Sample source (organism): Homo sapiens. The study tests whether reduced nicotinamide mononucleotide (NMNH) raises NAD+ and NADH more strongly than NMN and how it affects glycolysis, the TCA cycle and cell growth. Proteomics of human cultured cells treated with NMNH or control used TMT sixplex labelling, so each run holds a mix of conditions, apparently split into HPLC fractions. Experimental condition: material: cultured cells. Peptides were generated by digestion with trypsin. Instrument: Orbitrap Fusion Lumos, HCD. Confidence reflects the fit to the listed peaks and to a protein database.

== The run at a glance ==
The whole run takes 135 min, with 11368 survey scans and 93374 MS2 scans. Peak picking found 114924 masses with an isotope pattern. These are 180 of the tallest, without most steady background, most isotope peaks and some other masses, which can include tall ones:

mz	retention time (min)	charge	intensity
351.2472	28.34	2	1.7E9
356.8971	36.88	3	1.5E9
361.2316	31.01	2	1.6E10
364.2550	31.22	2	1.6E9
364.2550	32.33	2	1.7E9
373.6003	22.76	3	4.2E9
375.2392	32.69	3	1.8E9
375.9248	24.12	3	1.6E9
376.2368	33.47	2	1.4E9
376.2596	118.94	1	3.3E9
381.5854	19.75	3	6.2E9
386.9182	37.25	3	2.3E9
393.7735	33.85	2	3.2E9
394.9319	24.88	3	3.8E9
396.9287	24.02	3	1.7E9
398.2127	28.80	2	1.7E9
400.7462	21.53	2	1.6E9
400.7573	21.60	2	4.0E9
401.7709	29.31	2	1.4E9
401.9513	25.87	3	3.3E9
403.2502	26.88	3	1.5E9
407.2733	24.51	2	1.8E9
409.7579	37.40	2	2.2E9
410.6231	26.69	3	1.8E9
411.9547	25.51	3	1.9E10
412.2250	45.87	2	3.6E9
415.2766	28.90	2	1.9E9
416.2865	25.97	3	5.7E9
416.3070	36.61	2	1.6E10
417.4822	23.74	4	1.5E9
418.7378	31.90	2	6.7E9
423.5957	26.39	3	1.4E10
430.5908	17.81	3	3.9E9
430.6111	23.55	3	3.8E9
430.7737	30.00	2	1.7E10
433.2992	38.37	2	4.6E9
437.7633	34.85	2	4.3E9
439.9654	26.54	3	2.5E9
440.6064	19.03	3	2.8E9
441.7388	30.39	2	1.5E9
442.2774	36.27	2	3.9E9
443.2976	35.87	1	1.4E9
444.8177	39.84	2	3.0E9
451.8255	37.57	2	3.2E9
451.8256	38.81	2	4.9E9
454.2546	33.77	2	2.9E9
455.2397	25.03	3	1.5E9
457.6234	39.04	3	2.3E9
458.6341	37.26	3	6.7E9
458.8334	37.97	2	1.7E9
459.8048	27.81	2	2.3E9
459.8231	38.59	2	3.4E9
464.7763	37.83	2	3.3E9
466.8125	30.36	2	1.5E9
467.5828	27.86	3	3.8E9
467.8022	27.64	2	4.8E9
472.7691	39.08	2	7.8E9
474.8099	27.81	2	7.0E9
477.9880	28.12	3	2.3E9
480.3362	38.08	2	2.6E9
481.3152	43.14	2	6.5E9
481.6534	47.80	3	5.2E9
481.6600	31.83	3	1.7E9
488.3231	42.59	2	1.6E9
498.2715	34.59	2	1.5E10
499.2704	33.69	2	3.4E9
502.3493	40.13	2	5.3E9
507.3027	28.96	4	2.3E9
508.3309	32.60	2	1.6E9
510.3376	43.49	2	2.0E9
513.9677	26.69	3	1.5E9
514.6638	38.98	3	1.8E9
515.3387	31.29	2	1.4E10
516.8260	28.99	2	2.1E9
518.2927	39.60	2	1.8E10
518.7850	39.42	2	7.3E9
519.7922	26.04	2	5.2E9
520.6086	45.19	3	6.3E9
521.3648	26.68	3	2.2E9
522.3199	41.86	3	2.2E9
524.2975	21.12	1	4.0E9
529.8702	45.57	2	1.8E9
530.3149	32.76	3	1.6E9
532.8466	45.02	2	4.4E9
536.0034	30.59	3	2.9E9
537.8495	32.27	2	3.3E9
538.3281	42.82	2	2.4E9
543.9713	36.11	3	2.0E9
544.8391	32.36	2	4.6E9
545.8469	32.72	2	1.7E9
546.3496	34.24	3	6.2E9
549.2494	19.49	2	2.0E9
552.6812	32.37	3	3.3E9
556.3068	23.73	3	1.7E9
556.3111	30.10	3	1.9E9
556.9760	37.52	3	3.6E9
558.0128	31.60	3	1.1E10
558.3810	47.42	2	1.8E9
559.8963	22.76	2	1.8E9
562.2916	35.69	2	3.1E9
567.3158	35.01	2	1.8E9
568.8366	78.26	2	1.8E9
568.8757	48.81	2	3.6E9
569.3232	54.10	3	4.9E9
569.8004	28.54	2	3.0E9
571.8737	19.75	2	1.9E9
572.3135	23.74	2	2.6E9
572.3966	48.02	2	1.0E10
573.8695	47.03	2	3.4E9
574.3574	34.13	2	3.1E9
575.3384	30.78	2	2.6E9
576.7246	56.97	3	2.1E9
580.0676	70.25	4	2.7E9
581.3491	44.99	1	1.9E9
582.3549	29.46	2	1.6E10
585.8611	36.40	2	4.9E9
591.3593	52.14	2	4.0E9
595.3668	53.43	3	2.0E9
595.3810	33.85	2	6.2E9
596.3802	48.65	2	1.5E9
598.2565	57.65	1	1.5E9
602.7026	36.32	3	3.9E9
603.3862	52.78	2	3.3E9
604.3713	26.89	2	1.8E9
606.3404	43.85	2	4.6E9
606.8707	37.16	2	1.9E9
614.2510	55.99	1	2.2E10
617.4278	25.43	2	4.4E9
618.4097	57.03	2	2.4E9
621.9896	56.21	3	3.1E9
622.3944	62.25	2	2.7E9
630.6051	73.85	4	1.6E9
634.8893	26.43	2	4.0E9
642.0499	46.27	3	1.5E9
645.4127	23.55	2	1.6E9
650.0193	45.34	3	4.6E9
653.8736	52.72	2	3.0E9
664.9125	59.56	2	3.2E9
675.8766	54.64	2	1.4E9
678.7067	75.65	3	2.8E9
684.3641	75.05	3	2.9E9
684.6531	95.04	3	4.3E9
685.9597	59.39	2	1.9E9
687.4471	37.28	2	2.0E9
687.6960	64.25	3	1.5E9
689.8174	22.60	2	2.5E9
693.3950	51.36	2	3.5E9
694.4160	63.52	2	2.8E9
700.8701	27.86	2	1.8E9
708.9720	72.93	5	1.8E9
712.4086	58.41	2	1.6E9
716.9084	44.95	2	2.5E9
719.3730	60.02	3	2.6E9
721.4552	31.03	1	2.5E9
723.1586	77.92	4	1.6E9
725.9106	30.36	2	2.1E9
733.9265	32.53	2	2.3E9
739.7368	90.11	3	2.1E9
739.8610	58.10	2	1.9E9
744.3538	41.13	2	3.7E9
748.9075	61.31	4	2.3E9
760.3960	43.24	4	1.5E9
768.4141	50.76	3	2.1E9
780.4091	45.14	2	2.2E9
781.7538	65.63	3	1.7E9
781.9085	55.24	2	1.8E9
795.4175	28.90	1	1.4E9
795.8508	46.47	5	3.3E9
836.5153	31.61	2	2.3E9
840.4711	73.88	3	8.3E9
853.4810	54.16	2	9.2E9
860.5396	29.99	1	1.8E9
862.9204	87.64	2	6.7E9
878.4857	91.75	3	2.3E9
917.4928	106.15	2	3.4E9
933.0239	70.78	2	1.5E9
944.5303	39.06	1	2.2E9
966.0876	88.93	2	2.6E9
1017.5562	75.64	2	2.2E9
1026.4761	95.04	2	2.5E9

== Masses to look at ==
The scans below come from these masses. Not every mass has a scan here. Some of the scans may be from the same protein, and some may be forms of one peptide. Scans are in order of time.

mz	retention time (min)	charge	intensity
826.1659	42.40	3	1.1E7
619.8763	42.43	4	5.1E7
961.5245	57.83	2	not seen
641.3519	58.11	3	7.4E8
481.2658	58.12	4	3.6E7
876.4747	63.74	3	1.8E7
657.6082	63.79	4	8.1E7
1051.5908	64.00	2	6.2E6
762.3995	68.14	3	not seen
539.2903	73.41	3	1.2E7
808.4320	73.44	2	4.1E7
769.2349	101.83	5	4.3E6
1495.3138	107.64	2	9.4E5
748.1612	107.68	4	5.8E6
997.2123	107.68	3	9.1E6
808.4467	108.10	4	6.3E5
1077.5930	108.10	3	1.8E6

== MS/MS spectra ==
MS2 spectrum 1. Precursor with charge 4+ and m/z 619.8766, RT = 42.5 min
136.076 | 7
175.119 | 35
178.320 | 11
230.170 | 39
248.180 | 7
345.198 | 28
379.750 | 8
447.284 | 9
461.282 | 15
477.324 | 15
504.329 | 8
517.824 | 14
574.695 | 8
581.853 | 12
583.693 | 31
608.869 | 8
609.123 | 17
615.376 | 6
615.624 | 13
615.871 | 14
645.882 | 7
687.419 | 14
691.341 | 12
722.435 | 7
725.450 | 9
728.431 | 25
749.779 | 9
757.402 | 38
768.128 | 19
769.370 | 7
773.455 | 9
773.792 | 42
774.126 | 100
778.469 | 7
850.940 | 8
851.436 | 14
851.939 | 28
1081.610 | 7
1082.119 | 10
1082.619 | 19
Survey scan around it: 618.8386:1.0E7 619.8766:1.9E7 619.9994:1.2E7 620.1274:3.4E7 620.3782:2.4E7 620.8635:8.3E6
Fragment annotation:
175.119 y1
728.431 y6
778.469 y11 2+
379.750 b3 2+
461.282 b4 2+
517.824 b5 2+
581.853 b6 2+
645.882 b7 2+
583.693 b9 3+
687.419 b12 3+
768.128 b14 3+
615.376 precursor-H2O 4+
615.624 precursor-NH3 4+
136.076 immonium Y
230.170 intact tag
615.871 precursor-NH3 4+ isotope
Proposed sequence: (tmt)-GNK(tmt)YIQQTK(tmt)PLTLER
Match confidence: 0.99
Protein: Cleavage and polyadenylation specificity factor subunit 5 (NUDT21, O43809)

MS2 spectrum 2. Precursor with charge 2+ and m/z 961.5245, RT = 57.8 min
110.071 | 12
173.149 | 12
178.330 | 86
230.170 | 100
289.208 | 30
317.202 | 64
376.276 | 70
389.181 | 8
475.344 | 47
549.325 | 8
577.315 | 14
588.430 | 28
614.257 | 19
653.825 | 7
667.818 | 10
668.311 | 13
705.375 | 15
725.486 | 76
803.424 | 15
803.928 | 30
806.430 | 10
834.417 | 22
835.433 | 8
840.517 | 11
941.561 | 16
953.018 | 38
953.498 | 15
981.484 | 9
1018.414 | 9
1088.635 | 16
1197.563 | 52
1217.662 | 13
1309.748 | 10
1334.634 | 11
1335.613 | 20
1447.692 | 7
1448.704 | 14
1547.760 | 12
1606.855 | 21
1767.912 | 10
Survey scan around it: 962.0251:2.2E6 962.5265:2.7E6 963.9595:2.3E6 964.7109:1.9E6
Fragment annotation:
376.276 y1
475.344 y2
588.430 y3
725.486 y4
840.517 y5
941.561 y6
1088.635 y7
1217.662 y8
803.424 y11 2+
317.202 b1
577.315 b3
705.375 b4
834.417 b5
981.484 b6
1197.563 b8
1334.634 b9
667.818 b9 2+
1447.692 b10
289.208 a1
549.325 a3
806.430 a5
953.498 a6
953.018 precursor-NH3 2+
389.181 PYQ internal
110.071 immonium H
230.170 intact tag
Proposed sequence: (tmt)-SPYQEFTDHLVK(tmt)
Match confidence: 0.99
Protein: Small ribosomal subunit protein uS5 (RPS2, P15880)

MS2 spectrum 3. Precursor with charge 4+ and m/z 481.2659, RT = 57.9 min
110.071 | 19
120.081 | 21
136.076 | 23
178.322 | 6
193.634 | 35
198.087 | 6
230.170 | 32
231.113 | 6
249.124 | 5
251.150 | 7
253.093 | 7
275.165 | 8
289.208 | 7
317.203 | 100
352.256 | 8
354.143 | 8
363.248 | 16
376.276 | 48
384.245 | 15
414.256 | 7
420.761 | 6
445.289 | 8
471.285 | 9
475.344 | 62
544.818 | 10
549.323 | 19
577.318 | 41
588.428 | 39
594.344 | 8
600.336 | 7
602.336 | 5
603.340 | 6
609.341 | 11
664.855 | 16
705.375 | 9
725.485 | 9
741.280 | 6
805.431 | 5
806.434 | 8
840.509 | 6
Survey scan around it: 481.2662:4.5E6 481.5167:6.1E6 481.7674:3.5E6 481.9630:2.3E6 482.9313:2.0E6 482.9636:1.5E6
Same neutral mass as scan 2, at another charge and at about the same time. Recurring here: scan 2's b1, b3, b4, y1, y2, y3, y4 and y5.
Fragment annotation:
376.276 y1
475.344 y2
588.428 y3
725.485 y4
363.248 y4 2+
840.509 y5
420.761 y5 2+
471.285 y6 2+
544.818 y7 2+
609.341 y8 2+
317.203 b1
414.256 b2
577.318 b3
705.375 b4
600.336 y8-H2O 2+
664.855 y9-NH3 2+
289.208 a1
549.323 a3
231.113 FT-H2O internal
249.124 FT internal
251.150 HL internal
253.093 DH internal
354.143 TDH internal
110.071 immonium H
120.081 immonium F
136.076 immonium Y
230.170 intact tag
Proposed sequence: (tmt)-SPYQEFTDHLVK(tmt)
Match confidence: 0.99
Protein: Small ribosomal subunit protein uS5 (RPS2, P15880)

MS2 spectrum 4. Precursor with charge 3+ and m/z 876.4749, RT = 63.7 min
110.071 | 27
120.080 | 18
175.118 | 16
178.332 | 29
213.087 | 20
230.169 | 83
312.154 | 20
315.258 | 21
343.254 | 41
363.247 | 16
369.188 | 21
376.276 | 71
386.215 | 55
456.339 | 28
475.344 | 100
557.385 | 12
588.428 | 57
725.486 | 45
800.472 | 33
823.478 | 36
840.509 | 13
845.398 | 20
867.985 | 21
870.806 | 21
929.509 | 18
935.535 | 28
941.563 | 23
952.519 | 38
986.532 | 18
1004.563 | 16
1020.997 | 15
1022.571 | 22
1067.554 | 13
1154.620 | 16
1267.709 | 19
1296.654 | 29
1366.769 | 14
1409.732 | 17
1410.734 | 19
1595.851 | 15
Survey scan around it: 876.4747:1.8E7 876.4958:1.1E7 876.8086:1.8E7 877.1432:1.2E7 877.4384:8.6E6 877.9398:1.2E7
Compared with scan 3, the neutral mass is about 705.37 Da heavier. Recurring here: scan 3's y1, y2, y3, y4, y4 2+ and y5. Shifted by that mass: that scan's b1 to 1022.571 (b7 here), b4 to 1410.734 (b10 here).
Fragment annotation:
376.276 y1
475.344 y2
588.428 y3
725.486 y4
363.247 y4 2+
840.509 y5
941.563 y6
935.535 b6
1022.571 b7
1410.734 b10
213.087 b2-H2O
312.154 b3-H2O
1004.563 b7-H2O
870.806 precursor-NH3 3+
110.071 immonium H
120.080 immonium F
230.169 intact tag
Proposed sequence: ETVFTK(tmt)SPYQEFTDHLVK(tmt)
Match confidence: 0.99
Protein: Small ribosomal subunit protein uS5 (RPS2, P15880)

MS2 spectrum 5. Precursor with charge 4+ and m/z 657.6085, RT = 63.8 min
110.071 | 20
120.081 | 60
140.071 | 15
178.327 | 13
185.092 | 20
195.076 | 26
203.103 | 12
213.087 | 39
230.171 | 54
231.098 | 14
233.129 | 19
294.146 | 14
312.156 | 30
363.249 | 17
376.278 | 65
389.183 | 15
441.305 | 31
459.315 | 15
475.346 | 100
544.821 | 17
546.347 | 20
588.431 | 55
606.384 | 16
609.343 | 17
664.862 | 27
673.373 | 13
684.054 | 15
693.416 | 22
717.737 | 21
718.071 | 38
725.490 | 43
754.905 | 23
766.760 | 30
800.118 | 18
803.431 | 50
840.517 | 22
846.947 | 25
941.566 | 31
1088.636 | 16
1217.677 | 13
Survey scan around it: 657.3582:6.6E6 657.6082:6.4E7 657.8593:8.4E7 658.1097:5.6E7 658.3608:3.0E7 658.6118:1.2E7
Same neutral mass as scan 4, in a different charge state and at about the same time. The peaks in common include that scan's y1, y2, y3, y4, y4 2+, y5 and y6.
Fragment annotation:
376.278 y1
475.346 y2
588.431 y3
725.490 y4
363.249 y4 2+
840.517 y5
941.566 y6
1088.636 y7
544.821 y7 2+
1217.677 y8
609.343 y8 2+
673.373 y9 2+
754.905 y10 2+
803.431 y11 2+
846.947 y12 2+
684.054 y13 3+
717.737 y14 3+
766.760 y15 3+
231.098 b2
664.862 y9-NH3 2+
213.087 b2-H2O
312.156 b3-H2O
203.103 a2
185.092 SP internal
389.183 PYQ internal
441.305 TK(tmt)-H2O internal
459.315 TK(tmt) internal
546.347 TK(tmt)S internal
606.384 FTK(tmt) internal
693.416 FTK(tmt)S internal
110.071 immonium H
120.081 immonium F
230.171 intact tag
718.071 y14 3+ isotope
Proposed sequence: ETVFTK(tmt)SPYQEFTDHLVK(tmt)
Match confidence: 0.99
Protein: Small ribosomal subunit protein uS5 (RPS2, P15880)

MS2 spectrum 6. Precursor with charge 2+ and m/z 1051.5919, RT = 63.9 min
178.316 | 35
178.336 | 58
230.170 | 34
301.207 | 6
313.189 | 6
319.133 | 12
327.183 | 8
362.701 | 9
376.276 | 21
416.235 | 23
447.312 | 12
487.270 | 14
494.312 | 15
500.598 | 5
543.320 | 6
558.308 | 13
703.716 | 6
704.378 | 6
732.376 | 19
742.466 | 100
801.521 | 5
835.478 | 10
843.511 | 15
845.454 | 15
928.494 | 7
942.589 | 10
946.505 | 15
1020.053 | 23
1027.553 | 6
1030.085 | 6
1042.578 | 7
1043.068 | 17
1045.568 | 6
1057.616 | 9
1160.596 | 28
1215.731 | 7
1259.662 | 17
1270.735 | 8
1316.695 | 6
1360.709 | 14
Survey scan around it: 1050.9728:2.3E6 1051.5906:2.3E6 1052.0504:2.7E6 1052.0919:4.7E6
Fragment annotation:
376.276 y1
447.312 y2
742.466 y5
843.511 y6
942.589 y7
1057.616 y8
301.207 b1
416.235 b2
487.270 b3
558.308 b4
732.376 b6
845.454 b7
946.505 b8
1045.568 b9
1160.596 b10
1259.662 b11
1360.709 b12
835.478 y15-NH3 2+
928.494 b8-H2O
1027.553 b9-H2O
704.378 a6
1042.578 precursor-H2O 2+
1043.068 precursor-NH3 2+
230.170 intact tag
Proposed sequence: (tmt)-ADAASSLTVDVTPPTAK(tmt)
Match confidence: 0.99
Protein: Golgi reassembly-stacking protein 2 (GORASP2, Q9H8Y8)

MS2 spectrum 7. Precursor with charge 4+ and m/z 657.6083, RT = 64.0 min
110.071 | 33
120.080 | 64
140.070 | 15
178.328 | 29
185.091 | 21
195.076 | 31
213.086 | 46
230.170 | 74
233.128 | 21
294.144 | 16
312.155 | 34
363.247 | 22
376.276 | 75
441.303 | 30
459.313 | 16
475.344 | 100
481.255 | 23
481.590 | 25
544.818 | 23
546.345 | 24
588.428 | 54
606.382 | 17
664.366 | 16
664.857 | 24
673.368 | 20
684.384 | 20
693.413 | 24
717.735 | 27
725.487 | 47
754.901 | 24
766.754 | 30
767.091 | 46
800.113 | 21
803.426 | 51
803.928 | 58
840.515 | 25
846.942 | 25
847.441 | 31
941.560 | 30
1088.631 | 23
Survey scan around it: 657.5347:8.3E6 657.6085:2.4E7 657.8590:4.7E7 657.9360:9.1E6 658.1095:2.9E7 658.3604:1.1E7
The same precursor as scan 5 and at about the same time. Recurring here: that scan's y7, y7 2+, y9 2+, y10 2+, y11 2+, y12 2+, y14 3+ and y15 3+.
Fragment annotation:
376.276 y1
475.344 y2
588.428 y3
725.487 y4
363.247 y4 2+
840.515 y5
941.560 y6
1088.631 y7
544.818 y7 2+
673.368 y9 2+
754.901 y10 2+
803.426 y11 2+
846.942 y12 2+
717.735 y14 3+
766.754 y15 3+
664.366 y9-H2O 2+
664.857 y9-NH3 2+
213.086 b2-H2O
312.155 b3-H2O
185.091 SP internal
441.303 TK(tmt)-H2O internal
459.313 TK(tmt) internal
546.345 TK(tmt)S internal
606.382 FTK(tmt) internal
693.413 FTK(tmt)S internal
110.071 immonium H
120.080 immonium F
230.170 intact tag
767.091 y15 3+ isotope
803.928 y11 2+ isotope
847.441 y12 2+ isotope
Proposed sequence: ETVFTK(tmt)SPYQEFTDHLVK(tmt)
Match confidence: 0.99
Protein: Small ribosomal subunit protein uS5 (RPS2, P15880)

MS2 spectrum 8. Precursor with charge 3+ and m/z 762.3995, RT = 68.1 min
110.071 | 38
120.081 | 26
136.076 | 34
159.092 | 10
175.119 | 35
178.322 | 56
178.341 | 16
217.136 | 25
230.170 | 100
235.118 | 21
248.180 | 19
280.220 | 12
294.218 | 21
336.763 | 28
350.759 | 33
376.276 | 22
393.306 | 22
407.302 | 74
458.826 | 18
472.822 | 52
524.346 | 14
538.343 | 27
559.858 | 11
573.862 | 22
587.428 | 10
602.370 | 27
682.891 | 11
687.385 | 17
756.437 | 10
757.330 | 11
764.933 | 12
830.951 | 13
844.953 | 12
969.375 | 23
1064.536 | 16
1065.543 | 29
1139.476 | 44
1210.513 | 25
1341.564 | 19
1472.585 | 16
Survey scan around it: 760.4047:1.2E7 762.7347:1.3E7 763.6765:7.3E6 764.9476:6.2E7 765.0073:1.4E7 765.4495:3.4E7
Fragment annotation:
175.119 y1
757.330 y6
969.375 y8
1139.476 y10
1210.513 y11
1341.564 y12
1472.585 y13
587.428 b1
294.218 b1 2+
350.759 b2 2+
407.302 b3 2+
472.822 b4 2+
538.343 b5 2+
573.862 b6 2+
602.370 b7 2+
764.933 b10 2+
844.953 b11 2+
136.076 immonium Y
230.170 intact tag
Proposed sequence: (tmt)-K(tmt)LLMMAGIDD(-h2o)C(cam)YTSAR
Match confidence: 0.45
Alternative assignments: (tmt)-K(tmt)LLMMAGID(-h2o)DC(cam)YTSAR [0.45]
Too few site-determining ions to place the modification firmly.
Protein: Small ribosomal subunit protein uS5 (RPS2, P15880)

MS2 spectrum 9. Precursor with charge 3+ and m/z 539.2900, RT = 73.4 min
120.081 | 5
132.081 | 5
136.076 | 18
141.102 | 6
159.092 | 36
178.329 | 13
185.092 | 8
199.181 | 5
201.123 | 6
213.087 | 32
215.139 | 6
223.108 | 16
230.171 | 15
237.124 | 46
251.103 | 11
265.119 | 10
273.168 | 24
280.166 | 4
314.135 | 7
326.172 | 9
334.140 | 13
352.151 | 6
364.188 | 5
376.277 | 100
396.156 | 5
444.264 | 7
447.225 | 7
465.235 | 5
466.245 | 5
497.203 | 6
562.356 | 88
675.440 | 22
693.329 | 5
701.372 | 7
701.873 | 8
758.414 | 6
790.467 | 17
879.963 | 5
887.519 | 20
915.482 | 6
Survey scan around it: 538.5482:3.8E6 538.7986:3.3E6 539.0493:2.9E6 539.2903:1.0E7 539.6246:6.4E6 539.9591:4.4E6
Fragment annotation:
376.277 y1
562.356 y2
675.440 y3
790.467 y4
887.519 y5
444.264 y5 2+
265.119 b2
352.151 b3
273.168 y2-NH3 2+
334.140 b3-H2O
497.203 b4-H2O
237.124 a2
185.092 PD-CO internal
213.087 PD internal
215.139 LT internal
223.108 YS-CO internal
251.103 YS internal
314.135 TPD internal
326.172 PDL internal
364.188 SYL internal
465.235 SYLT internal
136.076 immonium Y
159.092 immonium W
230.171 intact tag
Proposed sequence: TYSYLTPDLWK(tmt)
Match confidence: 0.99
Protein: Small ribosomal subunit protein uS5 (RPS2, P15880)

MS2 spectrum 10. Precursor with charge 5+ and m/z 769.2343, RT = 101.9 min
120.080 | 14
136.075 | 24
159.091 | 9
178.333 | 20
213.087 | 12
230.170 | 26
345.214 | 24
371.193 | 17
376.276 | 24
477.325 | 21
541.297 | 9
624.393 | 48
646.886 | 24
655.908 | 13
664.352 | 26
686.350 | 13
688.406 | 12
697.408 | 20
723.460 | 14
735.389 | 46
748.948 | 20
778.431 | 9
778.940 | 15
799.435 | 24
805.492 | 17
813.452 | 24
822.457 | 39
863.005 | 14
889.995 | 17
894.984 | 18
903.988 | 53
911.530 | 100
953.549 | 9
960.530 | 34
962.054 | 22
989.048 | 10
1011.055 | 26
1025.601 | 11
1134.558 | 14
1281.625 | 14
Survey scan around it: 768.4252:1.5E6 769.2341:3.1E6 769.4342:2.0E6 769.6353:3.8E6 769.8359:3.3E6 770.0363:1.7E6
Fragment annotation:
376.276 y1
477.325 y2
624.393 y3
723.460 y4
953.549 y6
655.908 y7 2+
748.948 y8 2+
805.492 y9 2+
863.005 y10 2+
911.530 y11 2+
962.054 y12 2+
664.352 b4
735.389 b5
646.886 b8 2+
697.408 b9 2+
778.940 b10 2+
822.457 b11 2+
903.988 b12 2+
960.530 b13 2+
1011.055 b14 2+
688.406 b9-H2O 2+
813.452 b11-H2O 2+
894.984 b12-H2O 2+
213.087 PD internal
120.080 immonium F
136.075 immonium Y
159.091 immonium W
230.170 intact tag
Proposed sequence: (tmt)-ATFDAISK(tmt)TYSYLTPDLWK(tmt)ETVFTK(tmt)
Match confidence: 0.99
Protein: Small ribosomal subunit protein uS5 (RPS2, P15880)

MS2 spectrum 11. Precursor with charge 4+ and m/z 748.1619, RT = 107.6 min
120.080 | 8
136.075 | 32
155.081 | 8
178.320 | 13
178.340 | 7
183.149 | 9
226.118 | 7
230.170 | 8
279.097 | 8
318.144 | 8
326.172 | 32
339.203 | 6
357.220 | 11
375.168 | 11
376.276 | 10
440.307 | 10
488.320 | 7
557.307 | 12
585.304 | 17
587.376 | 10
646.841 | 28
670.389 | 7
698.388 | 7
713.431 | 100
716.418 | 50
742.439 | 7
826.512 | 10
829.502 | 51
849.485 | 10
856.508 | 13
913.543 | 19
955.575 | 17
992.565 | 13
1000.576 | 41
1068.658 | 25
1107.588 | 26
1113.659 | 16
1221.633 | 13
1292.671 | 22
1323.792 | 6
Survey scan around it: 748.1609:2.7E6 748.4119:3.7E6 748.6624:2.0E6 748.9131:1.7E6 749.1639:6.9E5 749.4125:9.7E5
Fragment annotation:
488.320 y4
713.431 y6
357.220 y6 2+
826.512 y7
913.543 y8
1000.576 y9
1113.659 y10
1323.792 y12
849.485 y16 2+
440.307 b2
587.376 b3
716.418 b4
829.502 b5
992.565 b6
1107.588 b7
1221.633 b8
1292.671 b9
155.081 PG internal
226.118 PQ internal
279.097 YD internal
318.144 PGY internal
339.203 LPQ internal
375.168 PGYG internal
585.304 PGYGPI internal
120.080 immonium F
136.075 immonium Y
230.170 intact tag
Proposed sequence: (tmt)-PLFELYDNAPGYGPIISSLPQLLSR
Match confidence: 0.99
Protein: Cleavage and polyadenylation specificity factor subunit 5 (NUDT21, O43809)

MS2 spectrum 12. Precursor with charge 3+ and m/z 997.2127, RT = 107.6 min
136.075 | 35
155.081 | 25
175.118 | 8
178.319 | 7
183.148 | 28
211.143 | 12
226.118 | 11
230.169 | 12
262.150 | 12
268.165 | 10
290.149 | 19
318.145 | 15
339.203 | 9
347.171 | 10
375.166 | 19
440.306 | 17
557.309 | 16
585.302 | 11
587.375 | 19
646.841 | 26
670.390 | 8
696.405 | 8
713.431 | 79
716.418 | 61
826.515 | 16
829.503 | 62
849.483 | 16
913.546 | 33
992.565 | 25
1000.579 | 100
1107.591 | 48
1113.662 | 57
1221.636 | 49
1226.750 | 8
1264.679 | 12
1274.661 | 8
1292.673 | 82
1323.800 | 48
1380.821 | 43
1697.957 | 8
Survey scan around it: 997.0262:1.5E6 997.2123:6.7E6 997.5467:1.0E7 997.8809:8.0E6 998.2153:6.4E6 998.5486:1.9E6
Same neutral mass as scan 11, in a different charge state and at about the same time. Recurring here: scan 11's b9, y6, y7, y8, y9, y10, y12 and y16 2+.
Fragment annotation:
175.118 y1
262.150 y2
713.431 y6
826.515 y7
913.546 y8
1000.579 y9
1113.662 y10
1226.750 y11
1323.800 y12
1380.821 y13
1697.957 y16
849.483 y16 2+
440.306 b2
587.375 b3
716.418 b4
829.503 b5
992.565 b6
1107.591 b7
1221.636 b8
1292.673 b9
696.405 y6-NH3
1274.661 b9-H2O
1264.679 a9
155.081 PG internal
183.148 PI-CO internal
211.143 PI internal
226.118 PQ internal
268.165 GPI internal
318.145 PGY internal
339.203 LPQ internal
375.166 PGYG internal
585.302 PGYGPI internal
136.075 immonium Y
230.169 intact tag
Proposed sequence: (tmt)-PLFELYDNAPGYGPIISSLPQLLSR
Match confidence: 0.99
Protein: Cleavage and polyadenylation specificity factor subunit 5 (NUDT21, O43809)

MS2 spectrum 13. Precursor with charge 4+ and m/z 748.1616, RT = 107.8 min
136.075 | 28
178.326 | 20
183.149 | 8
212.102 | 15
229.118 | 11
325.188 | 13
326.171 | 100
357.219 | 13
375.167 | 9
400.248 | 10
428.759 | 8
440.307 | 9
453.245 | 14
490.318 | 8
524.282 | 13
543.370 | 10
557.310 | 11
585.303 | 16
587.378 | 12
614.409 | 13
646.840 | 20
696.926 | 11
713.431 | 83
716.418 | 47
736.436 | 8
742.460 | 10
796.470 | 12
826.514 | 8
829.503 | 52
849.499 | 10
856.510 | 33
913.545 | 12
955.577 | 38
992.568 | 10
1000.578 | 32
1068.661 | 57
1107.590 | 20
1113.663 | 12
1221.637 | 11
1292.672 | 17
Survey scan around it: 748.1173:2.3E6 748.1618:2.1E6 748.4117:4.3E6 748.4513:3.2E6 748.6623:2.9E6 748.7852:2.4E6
The same neutral mass as scan 12, in a different charge state and at about the same time. Recurring here: that scan's b7, b8, b9, y6, y7, y8, y9 and y10.
Fragment annotation:
713.431 y6
357.219 y6 2+
826.514 y7
913.545 y8
1000.578 y9
1113.663 y10
440.307 b2
587.378 b3
716.418 b4
829.503 b5
992.568 b6
1107.590 b7
1221.637 b8
1292.672 b9
375.167 PGYG internal
585.303 PGYGPI internal
136.075 immonium Y
Proposed sequence: (tmt)-PLFELYDNAPGYGPIISSLPQLLSR
Match confidence: 0.99
Protein: Cleavage and polyadenylation specificity factor subunit 5 (NUDT21, O43809)

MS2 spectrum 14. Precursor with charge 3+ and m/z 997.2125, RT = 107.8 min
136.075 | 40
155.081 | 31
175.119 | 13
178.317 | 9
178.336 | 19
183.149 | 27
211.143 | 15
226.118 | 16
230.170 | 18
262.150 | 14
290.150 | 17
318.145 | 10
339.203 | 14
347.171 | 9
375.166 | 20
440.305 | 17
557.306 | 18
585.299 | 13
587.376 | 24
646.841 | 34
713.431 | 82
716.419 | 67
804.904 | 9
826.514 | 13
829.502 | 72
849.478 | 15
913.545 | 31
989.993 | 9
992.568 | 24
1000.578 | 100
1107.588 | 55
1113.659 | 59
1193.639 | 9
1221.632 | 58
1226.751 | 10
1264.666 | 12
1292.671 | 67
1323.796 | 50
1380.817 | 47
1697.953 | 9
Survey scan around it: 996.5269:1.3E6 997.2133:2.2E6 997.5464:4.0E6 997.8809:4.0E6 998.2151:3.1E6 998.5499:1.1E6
Same precursor as scan 12 and at about the same time. The peaks in common include scan 12's y8, y9, y10, y11, y12, y13, y16 and y16 2+.
Fragment annotation:
175.119 y1
262.150 y2
713.431 y6
826.514 y7
913.545 y8
1000.578 y9
1113.659 y10
1226.751 y11
1323.796 y12
1380.817 y13
1697.953 y16
849.478 y16 2+
440.305 b2
587.376 b3
716.419 b4
829.502 b5
992.568 b6
1107.588 b7
1221.632 b8
1292.671 b9
1193.639 a8
155.081 PG internal
183.149 PI-CO internal
211.143 PI internal
226.118 PQ internal
318.145 PGY internal
339.203 LPQ internal
375.166 PGYG internal
585.299 PGYGPI internal
136.075 immonium Y
230.170 intact tag
Proposed sequence: (tmt)-PLFELYDNAPGYGPIISSLPQLLSR
Match confidence: 0.99
Protein: Cleavage and polyadenylation specificity factor subunit 5 (NUDT21, O43809)

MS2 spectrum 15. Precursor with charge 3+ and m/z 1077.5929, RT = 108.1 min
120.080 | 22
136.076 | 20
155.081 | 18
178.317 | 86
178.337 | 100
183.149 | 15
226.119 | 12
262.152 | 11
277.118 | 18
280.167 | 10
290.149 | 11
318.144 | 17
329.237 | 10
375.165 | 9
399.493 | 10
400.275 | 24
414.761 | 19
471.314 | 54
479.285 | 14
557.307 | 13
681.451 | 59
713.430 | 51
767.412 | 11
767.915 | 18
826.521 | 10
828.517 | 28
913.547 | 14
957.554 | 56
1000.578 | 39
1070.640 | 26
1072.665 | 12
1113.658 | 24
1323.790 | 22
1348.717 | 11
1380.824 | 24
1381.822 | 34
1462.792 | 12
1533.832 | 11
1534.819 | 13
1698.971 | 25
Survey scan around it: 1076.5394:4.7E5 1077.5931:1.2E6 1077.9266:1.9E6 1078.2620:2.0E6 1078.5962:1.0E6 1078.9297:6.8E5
Compared with scan 11, the neutral mass is about 241.14 Da heavier. Shared peaks include scan 11's y6, y7, y8, y9, y10 and y12. Shifted by that mass: that scan's b2 to 681.451 (b5 here), b3 to 828.517 (b6 here), b4 to 957.554 (b7 here), b5 to 1070.640 (b8 here), b7 to 1348.717 (b10 here).
Fragment annotation:
262.152 y2
713.430 y6
826.521 y7
913.547 y8
1000.578 y9
1113.658 y10
1323.790 y12
1380.824 y13
329.237 b1
400.275 b2
471.314 b3
681.451 b5
828.517 b6
957.554 b7
1070.640 b8
1348.717 b10
1462.792 b11
1533.832 b12
155.081 PG internal
226.119 PQ internal
277.118 FE internal
318.144 PGY internal
375.165 PGYG internal
120.080 immonium F
136.076 immonium Y
1381.822 y13 isotope
Proposed sequence: (tmt)-VAAPLFELYDNAPGYGPIISSLPQLLSR
Match confidence: 0.99
Protein: Cleavage and polyadenylation specificity factor subunit 5 (NUDT21, O43809)

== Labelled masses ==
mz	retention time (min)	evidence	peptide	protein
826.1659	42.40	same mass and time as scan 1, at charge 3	(tmt)-GNK(tmt)YIQQTK(tmt)PLTLER	NUDT21
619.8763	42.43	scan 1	(tmt)-GNK(tmt)YIQQTK(tmt)PLTLER	NUDT21
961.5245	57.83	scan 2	(tmt)-SPYQEFTDHLVK(tmt)	RPS2
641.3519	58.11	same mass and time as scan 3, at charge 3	(tmt)-SPYQEFTDHLVK(tmt)	RPS2
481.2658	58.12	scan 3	(tmt)-SPYQEFTDHLVK(tmt)	RPS2
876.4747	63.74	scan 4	ETVFTK(tmt)SPYQEFTDHLVK(tmt)	RPS2
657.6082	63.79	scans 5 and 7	ETVFTK(tmt)SPYQEFTDHLVK(tmt)	RPS2
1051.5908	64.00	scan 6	(tmt)-ADAASSLTVDVTPPTAK(tmt)	GORASP2
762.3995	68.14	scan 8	(tmt)-K(tmt)LLMMAGIDD(-h2o)C(cam)YTSAR (site uncertain)	RPS2
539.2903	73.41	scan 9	TYSYLTPDLWK(tmt)	RPS2
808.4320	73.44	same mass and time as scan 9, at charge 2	TYSYLTPDLWK(tmt)	RPS2
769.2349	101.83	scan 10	(tmt)-ATFDAISK(tmt)TYSYLTPDLWK(tmt)ETVFTK(tmt)	RPS2
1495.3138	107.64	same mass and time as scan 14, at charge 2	(tmt)-PLFELYDNAPGYGPIISSLPQLLSR	NUDT21
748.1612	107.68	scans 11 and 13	(tmt)-PLFELYDNAPGYGPIISSLPQLLSR	NUDT21
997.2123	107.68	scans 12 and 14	(tmt)-PLFELYDNAPGYGPIISSLPQLLSR	NUDT21
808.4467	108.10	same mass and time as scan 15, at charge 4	(tmt)-VAAPLFELYDNAPGYGPIISSLPQLLSR	NUDT21
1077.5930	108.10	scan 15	(tmt)-VAAPLFELYDNAPGYGPIISSLPQLLSR	NUDT21

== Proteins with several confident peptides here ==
- Scans 1, 11, 12, 13, 14 and 15: 3 peptides of Cleavage and polyadenylation specificity factor subunit 5 (NUDT21, O43809). These scans cover residues 21-35 and 194-221 of its 227 residues.
- Scans 2, 3, 4, 5, 7, 8, 9 and 10: 5 peptides of Small ribosomal subunit protein uS5 (RPS2, P15880). These scans cover residues 212-227 and 239-275 of its 293 residues.